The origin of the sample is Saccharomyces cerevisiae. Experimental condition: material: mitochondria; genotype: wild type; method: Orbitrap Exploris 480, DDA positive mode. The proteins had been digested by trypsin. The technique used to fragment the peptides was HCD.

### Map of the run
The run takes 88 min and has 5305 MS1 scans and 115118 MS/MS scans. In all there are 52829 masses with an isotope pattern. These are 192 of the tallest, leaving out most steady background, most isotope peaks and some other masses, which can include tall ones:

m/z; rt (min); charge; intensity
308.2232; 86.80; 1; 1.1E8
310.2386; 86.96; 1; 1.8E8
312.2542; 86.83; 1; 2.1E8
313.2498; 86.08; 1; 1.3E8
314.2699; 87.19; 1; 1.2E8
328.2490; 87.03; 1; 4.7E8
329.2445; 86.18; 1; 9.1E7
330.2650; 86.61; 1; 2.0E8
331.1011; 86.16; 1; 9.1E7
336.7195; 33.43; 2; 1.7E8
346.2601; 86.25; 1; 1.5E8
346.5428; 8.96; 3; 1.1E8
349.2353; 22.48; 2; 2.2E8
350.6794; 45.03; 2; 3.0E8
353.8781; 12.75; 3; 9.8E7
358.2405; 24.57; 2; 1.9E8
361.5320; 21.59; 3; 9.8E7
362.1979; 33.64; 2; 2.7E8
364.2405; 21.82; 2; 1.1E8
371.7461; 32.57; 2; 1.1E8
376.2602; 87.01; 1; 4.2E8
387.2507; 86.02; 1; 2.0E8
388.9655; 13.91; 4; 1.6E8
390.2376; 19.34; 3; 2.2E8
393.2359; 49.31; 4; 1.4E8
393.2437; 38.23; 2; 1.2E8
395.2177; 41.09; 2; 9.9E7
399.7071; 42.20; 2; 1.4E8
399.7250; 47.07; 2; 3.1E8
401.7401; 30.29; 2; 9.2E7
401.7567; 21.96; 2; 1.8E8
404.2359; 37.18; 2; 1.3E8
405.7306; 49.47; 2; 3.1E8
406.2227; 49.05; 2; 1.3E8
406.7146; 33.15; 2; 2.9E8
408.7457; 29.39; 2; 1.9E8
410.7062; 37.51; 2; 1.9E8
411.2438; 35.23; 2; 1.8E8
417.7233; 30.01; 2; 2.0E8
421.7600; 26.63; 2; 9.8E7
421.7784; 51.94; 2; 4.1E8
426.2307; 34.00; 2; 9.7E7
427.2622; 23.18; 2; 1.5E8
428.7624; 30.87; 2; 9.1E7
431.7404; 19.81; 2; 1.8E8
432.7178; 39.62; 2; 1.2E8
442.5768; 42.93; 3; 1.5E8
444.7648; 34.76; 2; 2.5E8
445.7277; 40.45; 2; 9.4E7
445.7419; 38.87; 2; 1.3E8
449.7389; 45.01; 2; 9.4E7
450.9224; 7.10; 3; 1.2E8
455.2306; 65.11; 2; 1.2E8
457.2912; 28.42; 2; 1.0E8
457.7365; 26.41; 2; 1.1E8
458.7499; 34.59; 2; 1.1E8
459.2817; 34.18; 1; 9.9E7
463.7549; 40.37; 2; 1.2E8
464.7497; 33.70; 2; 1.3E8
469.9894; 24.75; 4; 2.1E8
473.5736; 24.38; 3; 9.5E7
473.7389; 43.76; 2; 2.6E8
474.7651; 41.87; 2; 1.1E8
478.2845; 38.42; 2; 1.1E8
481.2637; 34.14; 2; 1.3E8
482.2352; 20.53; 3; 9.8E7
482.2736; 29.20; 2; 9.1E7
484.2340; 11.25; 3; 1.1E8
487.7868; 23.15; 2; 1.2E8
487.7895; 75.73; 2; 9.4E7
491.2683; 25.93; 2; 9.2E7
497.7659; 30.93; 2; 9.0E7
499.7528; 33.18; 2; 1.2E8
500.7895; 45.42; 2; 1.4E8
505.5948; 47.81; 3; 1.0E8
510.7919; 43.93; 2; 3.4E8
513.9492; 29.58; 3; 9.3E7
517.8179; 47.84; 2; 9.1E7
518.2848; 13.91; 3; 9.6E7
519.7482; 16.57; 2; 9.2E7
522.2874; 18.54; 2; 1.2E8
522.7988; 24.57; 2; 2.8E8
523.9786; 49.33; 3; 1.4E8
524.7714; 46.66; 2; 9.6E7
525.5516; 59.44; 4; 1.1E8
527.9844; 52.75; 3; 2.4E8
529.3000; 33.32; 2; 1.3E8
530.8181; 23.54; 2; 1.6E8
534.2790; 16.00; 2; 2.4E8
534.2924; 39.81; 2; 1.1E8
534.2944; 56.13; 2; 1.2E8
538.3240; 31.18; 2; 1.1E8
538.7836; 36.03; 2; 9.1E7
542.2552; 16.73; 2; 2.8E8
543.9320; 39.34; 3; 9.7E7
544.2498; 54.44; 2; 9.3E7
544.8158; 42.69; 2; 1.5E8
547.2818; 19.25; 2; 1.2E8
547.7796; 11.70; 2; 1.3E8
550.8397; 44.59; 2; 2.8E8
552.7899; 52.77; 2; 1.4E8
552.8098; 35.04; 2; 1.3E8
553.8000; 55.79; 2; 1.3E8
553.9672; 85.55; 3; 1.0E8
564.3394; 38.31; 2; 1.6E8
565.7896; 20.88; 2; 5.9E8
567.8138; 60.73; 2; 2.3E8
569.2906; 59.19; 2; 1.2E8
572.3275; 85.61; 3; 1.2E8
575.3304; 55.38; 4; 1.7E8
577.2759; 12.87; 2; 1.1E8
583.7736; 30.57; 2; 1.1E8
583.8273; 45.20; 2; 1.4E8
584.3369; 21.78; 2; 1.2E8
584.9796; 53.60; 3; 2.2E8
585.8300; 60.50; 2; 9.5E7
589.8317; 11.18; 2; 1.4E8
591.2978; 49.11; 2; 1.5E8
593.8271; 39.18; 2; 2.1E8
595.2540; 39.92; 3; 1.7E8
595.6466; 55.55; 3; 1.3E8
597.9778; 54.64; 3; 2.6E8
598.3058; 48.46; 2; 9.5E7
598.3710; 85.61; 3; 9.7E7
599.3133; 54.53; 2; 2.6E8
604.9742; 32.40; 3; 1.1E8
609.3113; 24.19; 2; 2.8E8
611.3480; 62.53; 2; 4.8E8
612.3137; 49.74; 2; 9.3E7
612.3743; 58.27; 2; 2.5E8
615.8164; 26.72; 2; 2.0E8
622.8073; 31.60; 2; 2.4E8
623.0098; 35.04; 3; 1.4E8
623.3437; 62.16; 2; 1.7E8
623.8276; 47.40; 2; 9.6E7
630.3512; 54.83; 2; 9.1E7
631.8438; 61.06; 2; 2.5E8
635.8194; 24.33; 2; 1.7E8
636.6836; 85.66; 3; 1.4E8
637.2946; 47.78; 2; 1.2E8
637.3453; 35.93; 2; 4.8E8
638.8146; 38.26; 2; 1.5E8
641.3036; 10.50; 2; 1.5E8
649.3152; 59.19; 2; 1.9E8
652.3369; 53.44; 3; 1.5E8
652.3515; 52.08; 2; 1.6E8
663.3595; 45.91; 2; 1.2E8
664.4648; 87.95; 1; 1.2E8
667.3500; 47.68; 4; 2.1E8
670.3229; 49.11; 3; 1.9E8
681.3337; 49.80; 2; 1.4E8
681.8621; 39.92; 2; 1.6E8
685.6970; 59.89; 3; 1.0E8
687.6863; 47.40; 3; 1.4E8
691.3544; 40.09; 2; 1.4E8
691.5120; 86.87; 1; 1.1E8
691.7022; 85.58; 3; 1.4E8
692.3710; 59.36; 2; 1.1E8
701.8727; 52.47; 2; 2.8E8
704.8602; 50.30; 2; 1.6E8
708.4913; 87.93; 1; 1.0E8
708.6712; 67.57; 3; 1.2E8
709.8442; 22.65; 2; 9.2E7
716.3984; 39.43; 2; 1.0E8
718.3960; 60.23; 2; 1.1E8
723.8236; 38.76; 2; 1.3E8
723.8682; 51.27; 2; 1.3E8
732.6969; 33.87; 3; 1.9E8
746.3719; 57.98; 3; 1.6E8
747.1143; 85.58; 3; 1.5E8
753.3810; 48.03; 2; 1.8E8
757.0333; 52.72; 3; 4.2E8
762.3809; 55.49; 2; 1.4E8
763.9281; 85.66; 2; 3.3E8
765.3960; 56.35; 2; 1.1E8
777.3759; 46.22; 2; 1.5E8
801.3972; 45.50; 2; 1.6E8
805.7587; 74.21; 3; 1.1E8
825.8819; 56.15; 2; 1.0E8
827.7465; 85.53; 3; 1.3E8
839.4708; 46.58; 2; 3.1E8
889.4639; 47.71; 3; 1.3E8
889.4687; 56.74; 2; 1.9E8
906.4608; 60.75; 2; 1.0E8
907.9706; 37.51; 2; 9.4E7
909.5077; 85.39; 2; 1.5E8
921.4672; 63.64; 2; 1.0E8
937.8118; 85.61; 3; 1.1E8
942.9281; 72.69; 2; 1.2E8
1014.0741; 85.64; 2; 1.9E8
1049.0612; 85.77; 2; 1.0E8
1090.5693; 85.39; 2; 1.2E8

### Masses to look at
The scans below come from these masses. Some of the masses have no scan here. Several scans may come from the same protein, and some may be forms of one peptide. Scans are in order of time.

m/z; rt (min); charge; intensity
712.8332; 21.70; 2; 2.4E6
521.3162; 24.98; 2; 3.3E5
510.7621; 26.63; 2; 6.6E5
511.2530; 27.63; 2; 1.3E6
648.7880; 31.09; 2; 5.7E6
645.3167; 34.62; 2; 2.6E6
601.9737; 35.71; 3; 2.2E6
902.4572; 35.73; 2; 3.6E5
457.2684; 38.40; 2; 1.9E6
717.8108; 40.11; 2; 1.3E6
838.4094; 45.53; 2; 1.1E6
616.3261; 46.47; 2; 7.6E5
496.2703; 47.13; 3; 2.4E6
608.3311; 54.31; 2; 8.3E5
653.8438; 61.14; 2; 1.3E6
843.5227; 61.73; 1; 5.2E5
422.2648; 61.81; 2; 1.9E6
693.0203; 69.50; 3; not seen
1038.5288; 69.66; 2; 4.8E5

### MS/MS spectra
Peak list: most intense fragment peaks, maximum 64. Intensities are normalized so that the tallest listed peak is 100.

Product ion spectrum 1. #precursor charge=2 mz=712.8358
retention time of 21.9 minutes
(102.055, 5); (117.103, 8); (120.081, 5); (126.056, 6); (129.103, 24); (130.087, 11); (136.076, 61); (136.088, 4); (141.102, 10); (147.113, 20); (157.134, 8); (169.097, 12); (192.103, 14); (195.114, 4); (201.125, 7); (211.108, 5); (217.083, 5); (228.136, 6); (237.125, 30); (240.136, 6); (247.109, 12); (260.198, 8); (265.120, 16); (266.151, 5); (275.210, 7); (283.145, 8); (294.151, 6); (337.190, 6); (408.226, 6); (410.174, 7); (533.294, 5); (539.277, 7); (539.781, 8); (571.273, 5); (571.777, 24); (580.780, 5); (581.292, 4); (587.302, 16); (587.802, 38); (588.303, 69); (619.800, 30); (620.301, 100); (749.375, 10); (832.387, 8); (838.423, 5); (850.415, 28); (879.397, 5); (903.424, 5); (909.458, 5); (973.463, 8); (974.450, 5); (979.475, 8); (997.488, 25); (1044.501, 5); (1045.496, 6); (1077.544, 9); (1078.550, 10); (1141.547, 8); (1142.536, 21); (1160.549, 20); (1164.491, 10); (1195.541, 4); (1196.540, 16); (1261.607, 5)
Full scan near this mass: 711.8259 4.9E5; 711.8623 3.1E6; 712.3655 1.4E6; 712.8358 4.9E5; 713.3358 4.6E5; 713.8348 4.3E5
Fragment assignments:
immonium Y 136.076
a2+ 237.125
y7+ 850.415
y8+ 997.488
y9-H2O++ 571.777
y1-H2O+ 129.103
y9-H2O+ 1142.536
y1+ 147.113
y9+ 1160.549
b2+ 265.120
b2-H2O+ 247.109
y1-NH3+ 130.087
y6+ 749.375
y8-H2O+ 979.475
b3-H2O+ 410.174
y2+ 275.210
immonium E 102.055
y10+ 1261.607
immonium F 120.081
y4+ 533.294
y9++ 580.780
Proposed sequence: YTYFTTDEEKK
P(correct): 0.99
Source protein: Mitochondrial pyruvate carrier 1 (MPC1, P53157)

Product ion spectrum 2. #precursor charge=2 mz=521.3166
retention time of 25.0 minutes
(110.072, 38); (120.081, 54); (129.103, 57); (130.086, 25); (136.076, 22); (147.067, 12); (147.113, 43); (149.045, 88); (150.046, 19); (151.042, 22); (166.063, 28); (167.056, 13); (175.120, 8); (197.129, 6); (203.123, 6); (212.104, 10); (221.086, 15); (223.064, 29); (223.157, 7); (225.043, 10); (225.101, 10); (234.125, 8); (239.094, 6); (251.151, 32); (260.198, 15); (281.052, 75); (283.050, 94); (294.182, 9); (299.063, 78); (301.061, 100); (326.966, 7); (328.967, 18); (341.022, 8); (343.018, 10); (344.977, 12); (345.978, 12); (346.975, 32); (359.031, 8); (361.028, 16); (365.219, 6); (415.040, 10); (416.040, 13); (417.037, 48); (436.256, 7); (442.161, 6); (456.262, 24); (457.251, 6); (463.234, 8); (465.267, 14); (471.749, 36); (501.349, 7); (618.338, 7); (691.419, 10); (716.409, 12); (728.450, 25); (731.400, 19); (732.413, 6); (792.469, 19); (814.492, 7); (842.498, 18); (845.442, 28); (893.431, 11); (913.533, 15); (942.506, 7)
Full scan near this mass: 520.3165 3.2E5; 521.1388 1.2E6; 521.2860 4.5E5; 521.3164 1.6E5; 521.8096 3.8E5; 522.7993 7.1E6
Fragment assignments:
immonium F 120.081
y6+ 728.450
y7+ 842.498
y8+ 913.533
y1+ 175.120
Proposed sequence: KANPLFVPR
P(correct): 0.90
Source protein: Protein adenylyltransferase SelO, mitochondrial (FMP40, Q08968)

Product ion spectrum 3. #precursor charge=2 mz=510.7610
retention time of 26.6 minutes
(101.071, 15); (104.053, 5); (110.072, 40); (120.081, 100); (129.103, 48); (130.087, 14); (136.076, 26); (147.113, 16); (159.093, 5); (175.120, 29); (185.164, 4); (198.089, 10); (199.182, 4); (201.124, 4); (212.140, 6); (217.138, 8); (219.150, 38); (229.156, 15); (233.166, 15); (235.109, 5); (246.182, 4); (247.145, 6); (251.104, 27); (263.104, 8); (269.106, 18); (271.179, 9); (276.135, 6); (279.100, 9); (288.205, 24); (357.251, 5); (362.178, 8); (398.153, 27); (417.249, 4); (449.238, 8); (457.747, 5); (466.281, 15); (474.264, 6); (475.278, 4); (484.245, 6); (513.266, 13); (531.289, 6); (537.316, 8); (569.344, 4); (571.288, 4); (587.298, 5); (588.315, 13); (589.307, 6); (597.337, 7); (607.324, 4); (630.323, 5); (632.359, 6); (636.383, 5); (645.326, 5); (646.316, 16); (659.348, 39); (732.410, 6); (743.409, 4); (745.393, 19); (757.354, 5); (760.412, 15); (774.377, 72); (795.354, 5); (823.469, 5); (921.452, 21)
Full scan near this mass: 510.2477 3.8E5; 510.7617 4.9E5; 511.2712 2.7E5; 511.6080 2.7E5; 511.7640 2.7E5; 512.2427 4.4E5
Fragment assignments:
immonium F 120.081
y7+ 774.377
y6+ 659.348
a2+ 219.150
y1+ 175.120
y2+ 288.205
y8+ 921.452
y5+ 588.315
y2-NH3+ 271.179
b3+ 362.178
internal FD 263.104
b2+ 247.145
y4+ 474.264
internal FD-CO 235.109
y7-NH3+ 757.354
y3+ 417.249
y5-NH3+ 571.288
Proposed sequence: VFDANGELR
P(correct): 0.99
Source protein: Protein adenylyltransferase SelO, mitochondrial (FMP40, Q08968)

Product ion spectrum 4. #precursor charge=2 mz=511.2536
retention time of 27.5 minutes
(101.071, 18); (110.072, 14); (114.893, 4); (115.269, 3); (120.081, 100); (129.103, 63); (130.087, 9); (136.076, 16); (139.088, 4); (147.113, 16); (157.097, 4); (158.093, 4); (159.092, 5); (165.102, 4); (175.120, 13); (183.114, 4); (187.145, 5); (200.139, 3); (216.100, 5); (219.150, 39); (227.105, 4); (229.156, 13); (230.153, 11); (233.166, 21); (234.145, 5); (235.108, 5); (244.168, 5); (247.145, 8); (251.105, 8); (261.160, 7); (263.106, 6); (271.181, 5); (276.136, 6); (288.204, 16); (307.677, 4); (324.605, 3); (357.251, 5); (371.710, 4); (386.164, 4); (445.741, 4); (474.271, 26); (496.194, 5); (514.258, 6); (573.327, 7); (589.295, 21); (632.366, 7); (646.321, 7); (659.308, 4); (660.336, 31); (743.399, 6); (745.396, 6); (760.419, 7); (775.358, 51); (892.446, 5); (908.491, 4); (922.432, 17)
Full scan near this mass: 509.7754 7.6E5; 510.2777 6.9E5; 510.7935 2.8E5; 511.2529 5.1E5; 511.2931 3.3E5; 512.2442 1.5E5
Relative to scan 3, the neutral mass is about 0.99 Da heavier. Recurring here: that scan's b2+, y1+, y2+ and y4+. Moved by the same mass: scan 3's y5+ to 589.295, y6+ to 660.336, y7+ to 775.358, y8+ to 922.432.
Fragment assignments:
immonium F 120.081
y7+ 775.358
a2+ 219.150
y6+ 660.336
y4+ 474.271
y5+ 589.295
y8+ 922.432
y2+ 288.204
y1+ 175.120
b2+ 247.145
internal FD 263.106
internal FD-CO 235.108
y2-NH3+ 271.181
y1-NH3+ 158.093
Proposed sequence: VFDAN[Deamidated]GELR
P(correct): 0.99
Source protein: Protein adenylyltransferase SelO, mitochondrial (FMP40, Q08968)

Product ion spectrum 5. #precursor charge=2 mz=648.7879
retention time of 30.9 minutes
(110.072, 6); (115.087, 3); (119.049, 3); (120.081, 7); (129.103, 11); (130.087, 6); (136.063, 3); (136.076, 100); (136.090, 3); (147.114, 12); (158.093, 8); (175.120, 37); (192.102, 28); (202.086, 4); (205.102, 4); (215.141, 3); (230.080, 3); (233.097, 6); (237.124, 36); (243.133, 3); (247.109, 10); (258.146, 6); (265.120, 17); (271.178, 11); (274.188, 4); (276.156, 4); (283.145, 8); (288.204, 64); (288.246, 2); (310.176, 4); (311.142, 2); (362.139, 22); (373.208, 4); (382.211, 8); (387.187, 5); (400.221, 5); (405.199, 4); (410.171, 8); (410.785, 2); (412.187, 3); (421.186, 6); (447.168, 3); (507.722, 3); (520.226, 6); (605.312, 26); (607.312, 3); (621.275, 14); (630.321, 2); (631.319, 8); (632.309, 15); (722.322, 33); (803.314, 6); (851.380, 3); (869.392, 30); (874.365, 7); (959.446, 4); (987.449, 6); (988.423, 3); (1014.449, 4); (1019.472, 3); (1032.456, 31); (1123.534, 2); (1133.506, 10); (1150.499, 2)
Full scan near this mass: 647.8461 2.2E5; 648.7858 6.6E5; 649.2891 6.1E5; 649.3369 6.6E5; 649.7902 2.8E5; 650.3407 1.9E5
Against scan 1, this peptide measures about 128.10 Da lighter. Recurring here: scan 1's b2+ and y1+. Shifted by that mass: scan 1's y4+ to 405.199 (y3+ here), y6+ to 621.275 (y5+ here), y7+ to 722.322 (y6+ here), y8+ to 869.392 (y7+ here), y9+ to 1032.456 (y8+ here).
Fragment assignments:
immonium Y 136.076
a2+ 237.124
y6+ 722.322
y8+ 1032.456
y7+ 869.392
b2+ 265.120
y5+ 621.275
y1+ 147.114
y1-H2O+ 129.103
b2-H2O+ 247.109
y9+ 1133.506
b3-H2O+ 410.171
immonium F 120.081
b7-H2O+ 874.365
y4+ 520.226
y1-NH3+ 130.087
y2-H2O+ 258.146
y3-H2O+ 387.187
y2+ 276.156
y3+ 405.199
y8-H2O+ 1014.449
y8-H2O++ 507.722
internal TYF 412.187
y7-H2O+ 851.380
y5++ 311.142
Proposed sequence: YTYFTTDEEK
P(correct): 0.99
Source protein: Mitochondrial pyruvate carrier 1 (MPC1, P53157)

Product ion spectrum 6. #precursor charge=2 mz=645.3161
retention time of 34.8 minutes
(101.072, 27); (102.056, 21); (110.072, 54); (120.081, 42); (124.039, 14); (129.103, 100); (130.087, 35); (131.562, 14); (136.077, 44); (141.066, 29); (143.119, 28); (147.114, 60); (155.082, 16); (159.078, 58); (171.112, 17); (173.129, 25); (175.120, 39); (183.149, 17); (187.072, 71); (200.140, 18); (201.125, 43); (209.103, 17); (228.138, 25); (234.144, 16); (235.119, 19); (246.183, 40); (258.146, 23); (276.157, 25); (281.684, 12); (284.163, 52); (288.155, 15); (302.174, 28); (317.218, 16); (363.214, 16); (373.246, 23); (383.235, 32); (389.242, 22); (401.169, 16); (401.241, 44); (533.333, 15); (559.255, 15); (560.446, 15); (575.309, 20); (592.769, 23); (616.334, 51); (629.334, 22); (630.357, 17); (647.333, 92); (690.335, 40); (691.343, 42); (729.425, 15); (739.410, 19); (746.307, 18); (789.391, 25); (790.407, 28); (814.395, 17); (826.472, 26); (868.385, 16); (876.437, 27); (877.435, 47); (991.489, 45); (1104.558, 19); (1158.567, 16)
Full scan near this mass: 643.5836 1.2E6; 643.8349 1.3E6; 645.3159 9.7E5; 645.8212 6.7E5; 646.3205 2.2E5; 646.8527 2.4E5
Fragment assignments:
y1-H2O+ 129.103
b2+ 187.072
y1+ 147.114
a2+ 159.078
y6+ 690.335
y1-NH3+ 130.087
y8+ 876.437
y2+ 276.157
y2-H2O+ 258.146
y3+ 389.242
immonium E 102.056
y5+ 575.309
internal VDDA 401.169
Proposed sequence: GELNSVDDALEK
P(correct): 0.99
Source protein: Protein adenylyltransferase SelO, mitochondrial (FMP40, Q08968)

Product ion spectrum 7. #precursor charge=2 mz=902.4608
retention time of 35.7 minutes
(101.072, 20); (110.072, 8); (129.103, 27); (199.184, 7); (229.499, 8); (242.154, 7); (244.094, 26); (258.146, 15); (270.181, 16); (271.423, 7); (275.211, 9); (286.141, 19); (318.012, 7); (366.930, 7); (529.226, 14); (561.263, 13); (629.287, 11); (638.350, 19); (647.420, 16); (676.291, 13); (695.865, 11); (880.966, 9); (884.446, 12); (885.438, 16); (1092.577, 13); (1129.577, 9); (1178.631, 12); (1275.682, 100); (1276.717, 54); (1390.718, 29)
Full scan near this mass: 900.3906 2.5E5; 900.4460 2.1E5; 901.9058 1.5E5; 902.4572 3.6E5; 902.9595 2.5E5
Fragment assignments:
y12+ 1275.682
y13+ 1390.718
y1-H2O+ 129.103
internal QD 244.094
immonium Q 101.072
b3+ 286.141
y12++ 638.350
y6+ 647.420
a3+ 258.146
b5+ 529.226
y11+ 1178.631
y13++ 695.865
internal PSSELD 629.287
y2+ 275.211
internal LQ 242.154
Proposed sequence: DGLQDPSSELDTSALKK
P(correct): 0.90
Source protein: Protein adenylyltransferase SelO, mitochondrial (FMP40, Q08968)

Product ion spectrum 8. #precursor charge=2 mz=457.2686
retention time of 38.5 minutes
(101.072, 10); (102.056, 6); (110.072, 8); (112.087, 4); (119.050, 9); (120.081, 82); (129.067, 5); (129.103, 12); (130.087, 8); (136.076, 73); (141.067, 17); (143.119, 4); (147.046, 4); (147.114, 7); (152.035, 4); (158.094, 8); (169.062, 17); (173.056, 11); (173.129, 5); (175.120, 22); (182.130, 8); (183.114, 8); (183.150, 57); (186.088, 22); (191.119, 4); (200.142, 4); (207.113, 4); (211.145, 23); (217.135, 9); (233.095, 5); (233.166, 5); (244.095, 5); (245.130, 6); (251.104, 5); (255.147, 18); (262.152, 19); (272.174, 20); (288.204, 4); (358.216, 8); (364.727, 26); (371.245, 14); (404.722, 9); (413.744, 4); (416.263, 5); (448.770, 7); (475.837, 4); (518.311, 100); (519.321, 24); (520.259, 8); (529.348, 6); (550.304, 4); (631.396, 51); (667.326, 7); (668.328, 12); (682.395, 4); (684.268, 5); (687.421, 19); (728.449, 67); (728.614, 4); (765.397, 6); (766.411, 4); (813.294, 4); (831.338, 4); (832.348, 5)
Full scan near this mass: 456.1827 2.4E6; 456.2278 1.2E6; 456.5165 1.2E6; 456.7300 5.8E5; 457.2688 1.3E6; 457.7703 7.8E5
Fragment assignments:
y4+ 518.311
immonium F 120.081
y6+ 728.449
internal PL-CO 183.150
y5+ 631.396
y6++ 364.727
internal PL 211.145
b2+ 186.088
y1+ 175.120
y2+ 272.174
a3+ 255.147
b2-NH3+ 169.062
y3+ 371.245
internal PLF 358.216
a2+ 158.094
immonium R-NH3 112.087
Proposed sequence: ANPLFVPR
P(correct): 0.99
Source protein: Protein adenylyltransferase SelO, mitochondrial (FMP40, Q08968)

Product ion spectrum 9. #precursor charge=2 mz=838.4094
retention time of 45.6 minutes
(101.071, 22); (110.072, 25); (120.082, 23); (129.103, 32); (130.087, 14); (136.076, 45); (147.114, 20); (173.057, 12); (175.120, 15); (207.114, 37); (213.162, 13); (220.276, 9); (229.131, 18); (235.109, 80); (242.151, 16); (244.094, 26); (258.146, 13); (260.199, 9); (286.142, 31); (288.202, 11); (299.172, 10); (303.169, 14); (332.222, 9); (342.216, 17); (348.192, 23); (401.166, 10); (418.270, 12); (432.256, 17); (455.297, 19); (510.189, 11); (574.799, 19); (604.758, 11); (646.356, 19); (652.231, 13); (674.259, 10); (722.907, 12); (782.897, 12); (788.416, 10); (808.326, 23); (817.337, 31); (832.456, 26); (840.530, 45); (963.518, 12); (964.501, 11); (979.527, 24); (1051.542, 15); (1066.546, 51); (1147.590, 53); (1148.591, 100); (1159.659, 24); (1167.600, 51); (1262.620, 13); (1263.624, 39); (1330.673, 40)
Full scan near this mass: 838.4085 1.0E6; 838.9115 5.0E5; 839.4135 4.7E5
Against scan 7, the neutral mass is about 128.10 Da lighter. Recurring here: scan 7's b3+. Shifted by that mass: scan 7's y12+ to 1147.590 (y11+ here), y13+ to 1262.620 (y12+ here).
Fragment assignments:
y11+ 1147.590
y1-H2O+ 129.103
b3+ 286.142
immonium Q 101.071
y1+ 147.114
y1-NH3+ 130.087
a3+ 258.146
y12+ 1262.620
b2+ 173.057
y4+ 418.270
y2+ 260.199
Proposed sequence: DGLQDPSSELDTSALK
P(correct): 0.90
Source protein: Protein adenylyltransferase SelO, mitochondrial (FMP40, Q08968)

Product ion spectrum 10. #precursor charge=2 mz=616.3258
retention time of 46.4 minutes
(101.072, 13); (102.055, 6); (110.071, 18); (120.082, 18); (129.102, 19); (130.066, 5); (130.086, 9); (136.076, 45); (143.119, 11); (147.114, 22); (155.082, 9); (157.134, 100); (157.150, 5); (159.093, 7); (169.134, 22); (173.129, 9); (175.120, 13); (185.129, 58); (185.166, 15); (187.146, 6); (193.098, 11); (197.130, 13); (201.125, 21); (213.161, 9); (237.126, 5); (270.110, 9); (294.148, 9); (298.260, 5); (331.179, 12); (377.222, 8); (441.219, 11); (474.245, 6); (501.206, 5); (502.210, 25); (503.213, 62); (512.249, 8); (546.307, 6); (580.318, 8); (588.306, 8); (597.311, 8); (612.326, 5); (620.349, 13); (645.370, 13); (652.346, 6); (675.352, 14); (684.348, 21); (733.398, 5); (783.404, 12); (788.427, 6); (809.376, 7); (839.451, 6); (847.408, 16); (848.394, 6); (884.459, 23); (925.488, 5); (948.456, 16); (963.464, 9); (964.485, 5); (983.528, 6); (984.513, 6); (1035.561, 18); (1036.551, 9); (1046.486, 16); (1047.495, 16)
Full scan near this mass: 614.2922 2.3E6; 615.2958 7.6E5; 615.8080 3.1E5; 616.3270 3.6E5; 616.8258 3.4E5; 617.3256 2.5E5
Fragment assignments:
a2+ 157.134
b2+ 185.129
immonium Y 136.076
y8-CH4SO+ 884.459
y1+ 147.114
y6+ 684.348
y1-H2O+ 129.102
immonium F 120.082
y8+ 948.456
y7+ 847.408
y6-CH4SO+ 620.349
y7-CH4SO+ 783.404
y3+ 441.219
y2+ 294.148
y1-NH3+ 130.086
y3-CH4SO+ 377.222
y5+ 597.311
y9-CH4SO+ 983.528
Proposed sequence: ALVTYSGVFM[Oxidation]K
P(correct): 0.99
Source protein: Mitochondrial pyruvate carrier 1 (MPC1, P53157)

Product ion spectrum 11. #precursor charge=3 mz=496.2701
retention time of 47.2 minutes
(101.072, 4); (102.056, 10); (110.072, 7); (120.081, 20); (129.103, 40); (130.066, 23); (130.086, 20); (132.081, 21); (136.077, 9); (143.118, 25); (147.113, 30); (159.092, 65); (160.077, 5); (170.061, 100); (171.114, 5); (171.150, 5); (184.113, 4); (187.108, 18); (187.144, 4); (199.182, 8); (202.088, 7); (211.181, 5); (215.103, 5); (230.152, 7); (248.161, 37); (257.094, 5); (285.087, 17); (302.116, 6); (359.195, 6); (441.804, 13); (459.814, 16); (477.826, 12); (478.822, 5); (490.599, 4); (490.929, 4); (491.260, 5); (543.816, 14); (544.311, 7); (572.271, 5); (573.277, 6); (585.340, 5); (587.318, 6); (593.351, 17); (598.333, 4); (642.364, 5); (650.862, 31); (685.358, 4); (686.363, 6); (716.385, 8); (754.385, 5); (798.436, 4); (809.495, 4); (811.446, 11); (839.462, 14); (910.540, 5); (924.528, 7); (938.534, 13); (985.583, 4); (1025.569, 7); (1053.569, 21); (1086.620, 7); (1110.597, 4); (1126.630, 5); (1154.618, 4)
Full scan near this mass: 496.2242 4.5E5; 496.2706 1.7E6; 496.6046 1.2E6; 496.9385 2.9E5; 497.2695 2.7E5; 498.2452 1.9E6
Fragment assignments:
immonium W 159.092
y1-H2O+ 129.103
y2+ 248.161
y11++ 650.862
y1+ 147.113
y1-NH3+ 130.086
y10++ 593.351
y9++ 543.816
immonium E 102.056
y6+ 716.385
y2-H2O+ 230.152
y9+ 1086.620
b2+ 302.116
y3-H2O+ 359.195
b6-NH3+ 754.385
p-NH3+++ 13C2 491.260
p-NH3+++ 13C 490.929
p-NH3+++ 490.599
b9+ 1110.597
y8+ 985.583
Proposed sequence: WDVTLRPELETK
P(correct): 0.99
Source protein: Protein adenylyltransferase SelO, mitochondrial (FMP40, Q08968)

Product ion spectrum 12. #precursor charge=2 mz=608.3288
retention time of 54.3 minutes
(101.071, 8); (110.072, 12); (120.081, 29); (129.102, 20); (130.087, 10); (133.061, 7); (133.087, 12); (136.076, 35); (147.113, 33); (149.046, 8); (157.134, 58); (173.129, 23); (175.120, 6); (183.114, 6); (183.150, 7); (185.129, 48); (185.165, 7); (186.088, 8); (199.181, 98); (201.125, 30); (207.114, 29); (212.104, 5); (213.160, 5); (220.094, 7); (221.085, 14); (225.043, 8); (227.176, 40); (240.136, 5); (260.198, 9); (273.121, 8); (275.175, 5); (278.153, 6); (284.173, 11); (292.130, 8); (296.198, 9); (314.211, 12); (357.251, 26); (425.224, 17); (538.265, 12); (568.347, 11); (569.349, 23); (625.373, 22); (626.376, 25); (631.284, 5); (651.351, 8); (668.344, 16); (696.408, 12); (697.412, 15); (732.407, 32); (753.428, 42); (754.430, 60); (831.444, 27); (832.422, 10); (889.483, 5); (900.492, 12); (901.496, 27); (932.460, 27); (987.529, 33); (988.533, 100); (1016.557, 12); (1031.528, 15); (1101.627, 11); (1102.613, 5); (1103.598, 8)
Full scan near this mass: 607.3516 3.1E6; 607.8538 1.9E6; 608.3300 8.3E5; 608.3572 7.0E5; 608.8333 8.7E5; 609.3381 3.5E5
Against scan 10, the neutral mass is about 15.99 Da lighter. Shared peaks include that scan's b2+ and y1+. Moved by the same mass: that scan's y2+ to 278.153, y3+ to 425.224, y6+ to 668.344, y8+ to 932.460.
Fragment assignments:
a2+ 157.134
b2+ 185.129
immonium Y 136.076
y1+ 147.113
immonium F 120.081
y8+ 932.460
y1-H2O+ 129.102
y3+ 425.224
y6+ 668.344
y9+ 1031.528
internal LVT 314.211
y1-NH3+ 130.087
internal LVT-H2O 296.198
y2+ 278.153
Proposed sequence: ALVTYSGVFMK
P(correct): 0.99
Source protein: Mitochondrial pyruvate carrier 1 (MPC1, P53157)

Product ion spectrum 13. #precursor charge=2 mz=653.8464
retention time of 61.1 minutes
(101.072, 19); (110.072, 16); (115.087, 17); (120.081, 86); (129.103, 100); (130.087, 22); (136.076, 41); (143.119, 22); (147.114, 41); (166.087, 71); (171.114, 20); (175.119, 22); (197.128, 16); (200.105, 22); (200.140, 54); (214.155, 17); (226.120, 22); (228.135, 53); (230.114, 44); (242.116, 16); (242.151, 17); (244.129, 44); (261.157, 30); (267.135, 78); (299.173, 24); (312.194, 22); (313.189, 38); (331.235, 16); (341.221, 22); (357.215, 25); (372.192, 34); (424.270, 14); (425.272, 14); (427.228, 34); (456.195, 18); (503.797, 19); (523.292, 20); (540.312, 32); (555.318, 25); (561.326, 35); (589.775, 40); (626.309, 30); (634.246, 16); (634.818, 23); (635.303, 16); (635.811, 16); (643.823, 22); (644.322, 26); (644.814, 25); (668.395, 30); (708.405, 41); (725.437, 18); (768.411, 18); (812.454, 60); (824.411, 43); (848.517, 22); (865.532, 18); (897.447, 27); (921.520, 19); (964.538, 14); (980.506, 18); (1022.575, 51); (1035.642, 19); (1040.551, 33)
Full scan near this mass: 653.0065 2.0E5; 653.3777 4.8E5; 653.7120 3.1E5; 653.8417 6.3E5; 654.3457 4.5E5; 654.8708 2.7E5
Fragment assignments:
immonium F 120.081
y2+ 267.135
y1+ 166.087
b8+ 812.454
b2+ 244.129
a3+ 313.189
b10+ 1040.551
b6+ 668.395
b5+ 555.318
b2-H2O+ 226.120
internal PTL 312.194
internal SGP 242.116
Proposed sequence: KDPTLISGPMTF
P(correct): 0.90
Source protein: Mitochondrial pyruvate carrier 1 (MPC1, P53157)

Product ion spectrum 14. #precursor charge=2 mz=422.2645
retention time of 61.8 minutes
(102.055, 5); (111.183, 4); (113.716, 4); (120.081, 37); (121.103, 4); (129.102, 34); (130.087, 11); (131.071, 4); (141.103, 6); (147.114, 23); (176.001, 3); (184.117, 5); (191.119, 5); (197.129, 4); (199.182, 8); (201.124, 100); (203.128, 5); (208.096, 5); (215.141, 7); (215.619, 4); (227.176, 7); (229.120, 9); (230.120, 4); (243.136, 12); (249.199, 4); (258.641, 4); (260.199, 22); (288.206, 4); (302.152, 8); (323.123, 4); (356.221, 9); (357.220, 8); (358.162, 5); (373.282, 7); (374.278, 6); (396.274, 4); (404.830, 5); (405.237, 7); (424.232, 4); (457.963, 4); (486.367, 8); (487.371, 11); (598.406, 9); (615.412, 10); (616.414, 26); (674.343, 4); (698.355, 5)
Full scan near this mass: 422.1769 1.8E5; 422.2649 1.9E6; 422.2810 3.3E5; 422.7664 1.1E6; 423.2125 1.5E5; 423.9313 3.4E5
Fragment assignments:
a2+ 201.124
y1-H2O+ 129.102
y1+ 147.114
y2+ 260.199
internal LE 243.136
y1-NH3+ 130.087
y5+ 615.412
b2+ 229.120
internal LEL 356.221
y4+ 486.367
internal LL-CO 199.182
y3+ 373.282
internal LE-CO 215.141
internal LL 227.176
b3+ 358.162
immonium E 102.055
Proposed sequence: DLELLLK
P(correct): 0.85
Source protein: Protein adenylyltransferase SelO, mitochondrial (FMP40, Q08968)

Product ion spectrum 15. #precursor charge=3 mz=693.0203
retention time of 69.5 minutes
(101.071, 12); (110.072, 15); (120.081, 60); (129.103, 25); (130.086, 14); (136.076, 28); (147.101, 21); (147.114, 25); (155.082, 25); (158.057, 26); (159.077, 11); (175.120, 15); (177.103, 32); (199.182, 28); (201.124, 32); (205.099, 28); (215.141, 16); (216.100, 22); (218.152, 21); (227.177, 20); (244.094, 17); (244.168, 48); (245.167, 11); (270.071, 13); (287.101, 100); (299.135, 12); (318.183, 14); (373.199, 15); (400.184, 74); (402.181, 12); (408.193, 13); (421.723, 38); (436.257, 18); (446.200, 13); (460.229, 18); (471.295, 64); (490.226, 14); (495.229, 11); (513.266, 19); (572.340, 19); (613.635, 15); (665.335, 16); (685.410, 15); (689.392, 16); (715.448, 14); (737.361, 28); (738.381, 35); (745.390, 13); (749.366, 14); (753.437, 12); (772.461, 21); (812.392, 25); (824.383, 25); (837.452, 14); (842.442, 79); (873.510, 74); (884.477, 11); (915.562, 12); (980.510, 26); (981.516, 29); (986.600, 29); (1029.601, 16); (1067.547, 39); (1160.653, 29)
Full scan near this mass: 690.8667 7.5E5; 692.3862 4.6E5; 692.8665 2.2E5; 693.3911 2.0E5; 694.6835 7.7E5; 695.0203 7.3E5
Fragment assignments:
y8+ 842.442
y8++ 421.723
y17++ 981.516
immonium Y 136.076
y1+ 175.120
y7++ 373.199
y7+ 745.390
immonium Q 101.071
b3+ 402.181
Proposed sequence: NWTQDYLTLVPPTETAAR isolated at M+1
P(correct): 0.60
Source protein: Protein adenylyltransferase SelO, mitochondrial (FMP40, Q08968), if the peptide is right

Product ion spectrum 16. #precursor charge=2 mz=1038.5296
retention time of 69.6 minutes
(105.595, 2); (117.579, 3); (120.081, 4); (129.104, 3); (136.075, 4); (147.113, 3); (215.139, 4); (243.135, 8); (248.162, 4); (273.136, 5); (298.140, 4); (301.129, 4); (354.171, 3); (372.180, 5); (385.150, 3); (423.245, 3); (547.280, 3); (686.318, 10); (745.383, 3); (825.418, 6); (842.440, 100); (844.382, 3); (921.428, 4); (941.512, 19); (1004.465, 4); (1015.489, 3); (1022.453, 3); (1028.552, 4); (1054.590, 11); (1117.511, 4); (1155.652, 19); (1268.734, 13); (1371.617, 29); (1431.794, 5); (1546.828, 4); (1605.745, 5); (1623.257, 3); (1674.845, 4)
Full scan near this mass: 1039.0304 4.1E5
Fragment assignments:
y8+ 842.440
y11+ 1155.652
y9+ 941.512
y12+ 1268.734
y10+ 1054.590
y8-NH3+ 825.418
a2+ 273.136
y13+ 1431.794
internal LT 215.139
b2+ 301.129
y14+ 1546.828
immonium Y 136.075
b8-H2O+ 1004.465
b9-H2O+ 1117.511
y15+ 1674.845
b7+ 921.428
b8+ 1022.453
y7+ 745.383
b3-NH3+ 385.150
y5+ 547.280
Proposed sequence: NWTQDYLTLVPPTETAAR
P(correct): 0.99
Source protein: Protein adenylyltransferase SelO, mitochondrial (FMP40, Q08968)

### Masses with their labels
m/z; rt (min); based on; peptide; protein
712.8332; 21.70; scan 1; YTYFTTDEEKK; MPC1
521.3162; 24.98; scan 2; KANPLFVPR; FMP40
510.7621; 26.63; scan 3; VFDANGELR; FMP40
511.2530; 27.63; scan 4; VFDAN[Deamidated]GELR; FMP40
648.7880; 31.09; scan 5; YTYFTTDEEK; MPC1
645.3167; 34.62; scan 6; GELNSVDDALEK; FMP40
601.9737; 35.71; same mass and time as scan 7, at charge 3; DGLQDPSSELDTSALKK; FMP40
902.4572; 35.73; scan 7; DGLQDPSSELDTSALKK; FMP40
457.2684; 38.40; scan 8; ANPLFVPR; FMP40
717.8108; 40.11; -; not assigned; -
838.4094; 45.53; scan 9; DGLQDPSSELDTSALK; FMP40
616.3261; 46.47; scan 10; ALVTYSGVFM[Oxidation]K; MPC1
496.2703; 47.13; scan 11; WDVTLRPELETK; FMP40
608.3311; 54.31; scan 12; ALVTYSGVFMK; MPC1
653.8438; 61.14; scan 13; KDPTLISGPMTF; MPC1
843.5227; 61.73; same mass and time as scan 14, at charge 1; DLELLLK; FMP40
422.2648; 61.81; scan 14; DLELLLK; FMP40
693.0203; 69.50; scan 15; NWTQDYLTLVPPTETAAR isolated at M+1 (uncertain); FMP40, if the peptide is right
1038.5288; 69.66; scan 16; NWTQDYLTLVPPTETAAR; FMP40

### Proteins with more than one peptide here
- Scans 1, 5, 10, 12 and 13: 4 peptides of Mitochondrial pyruvate carrier 1 (MPC1, P53157). These scans cover residues 50-72 and 105-115 of its 130 residues.
- Scans 2, 3, 4, 6, 7, 8, 9, 11, 14 and 16: 9 peptides of Protein adenylyltransferase SelO, mitochondrial (FMP40, Q08968). These scans cover residues 403-421, 560-568, 579-596, 602-610, 627-643 and 657-668 of its 688 residues. Scan 15 may belong here too.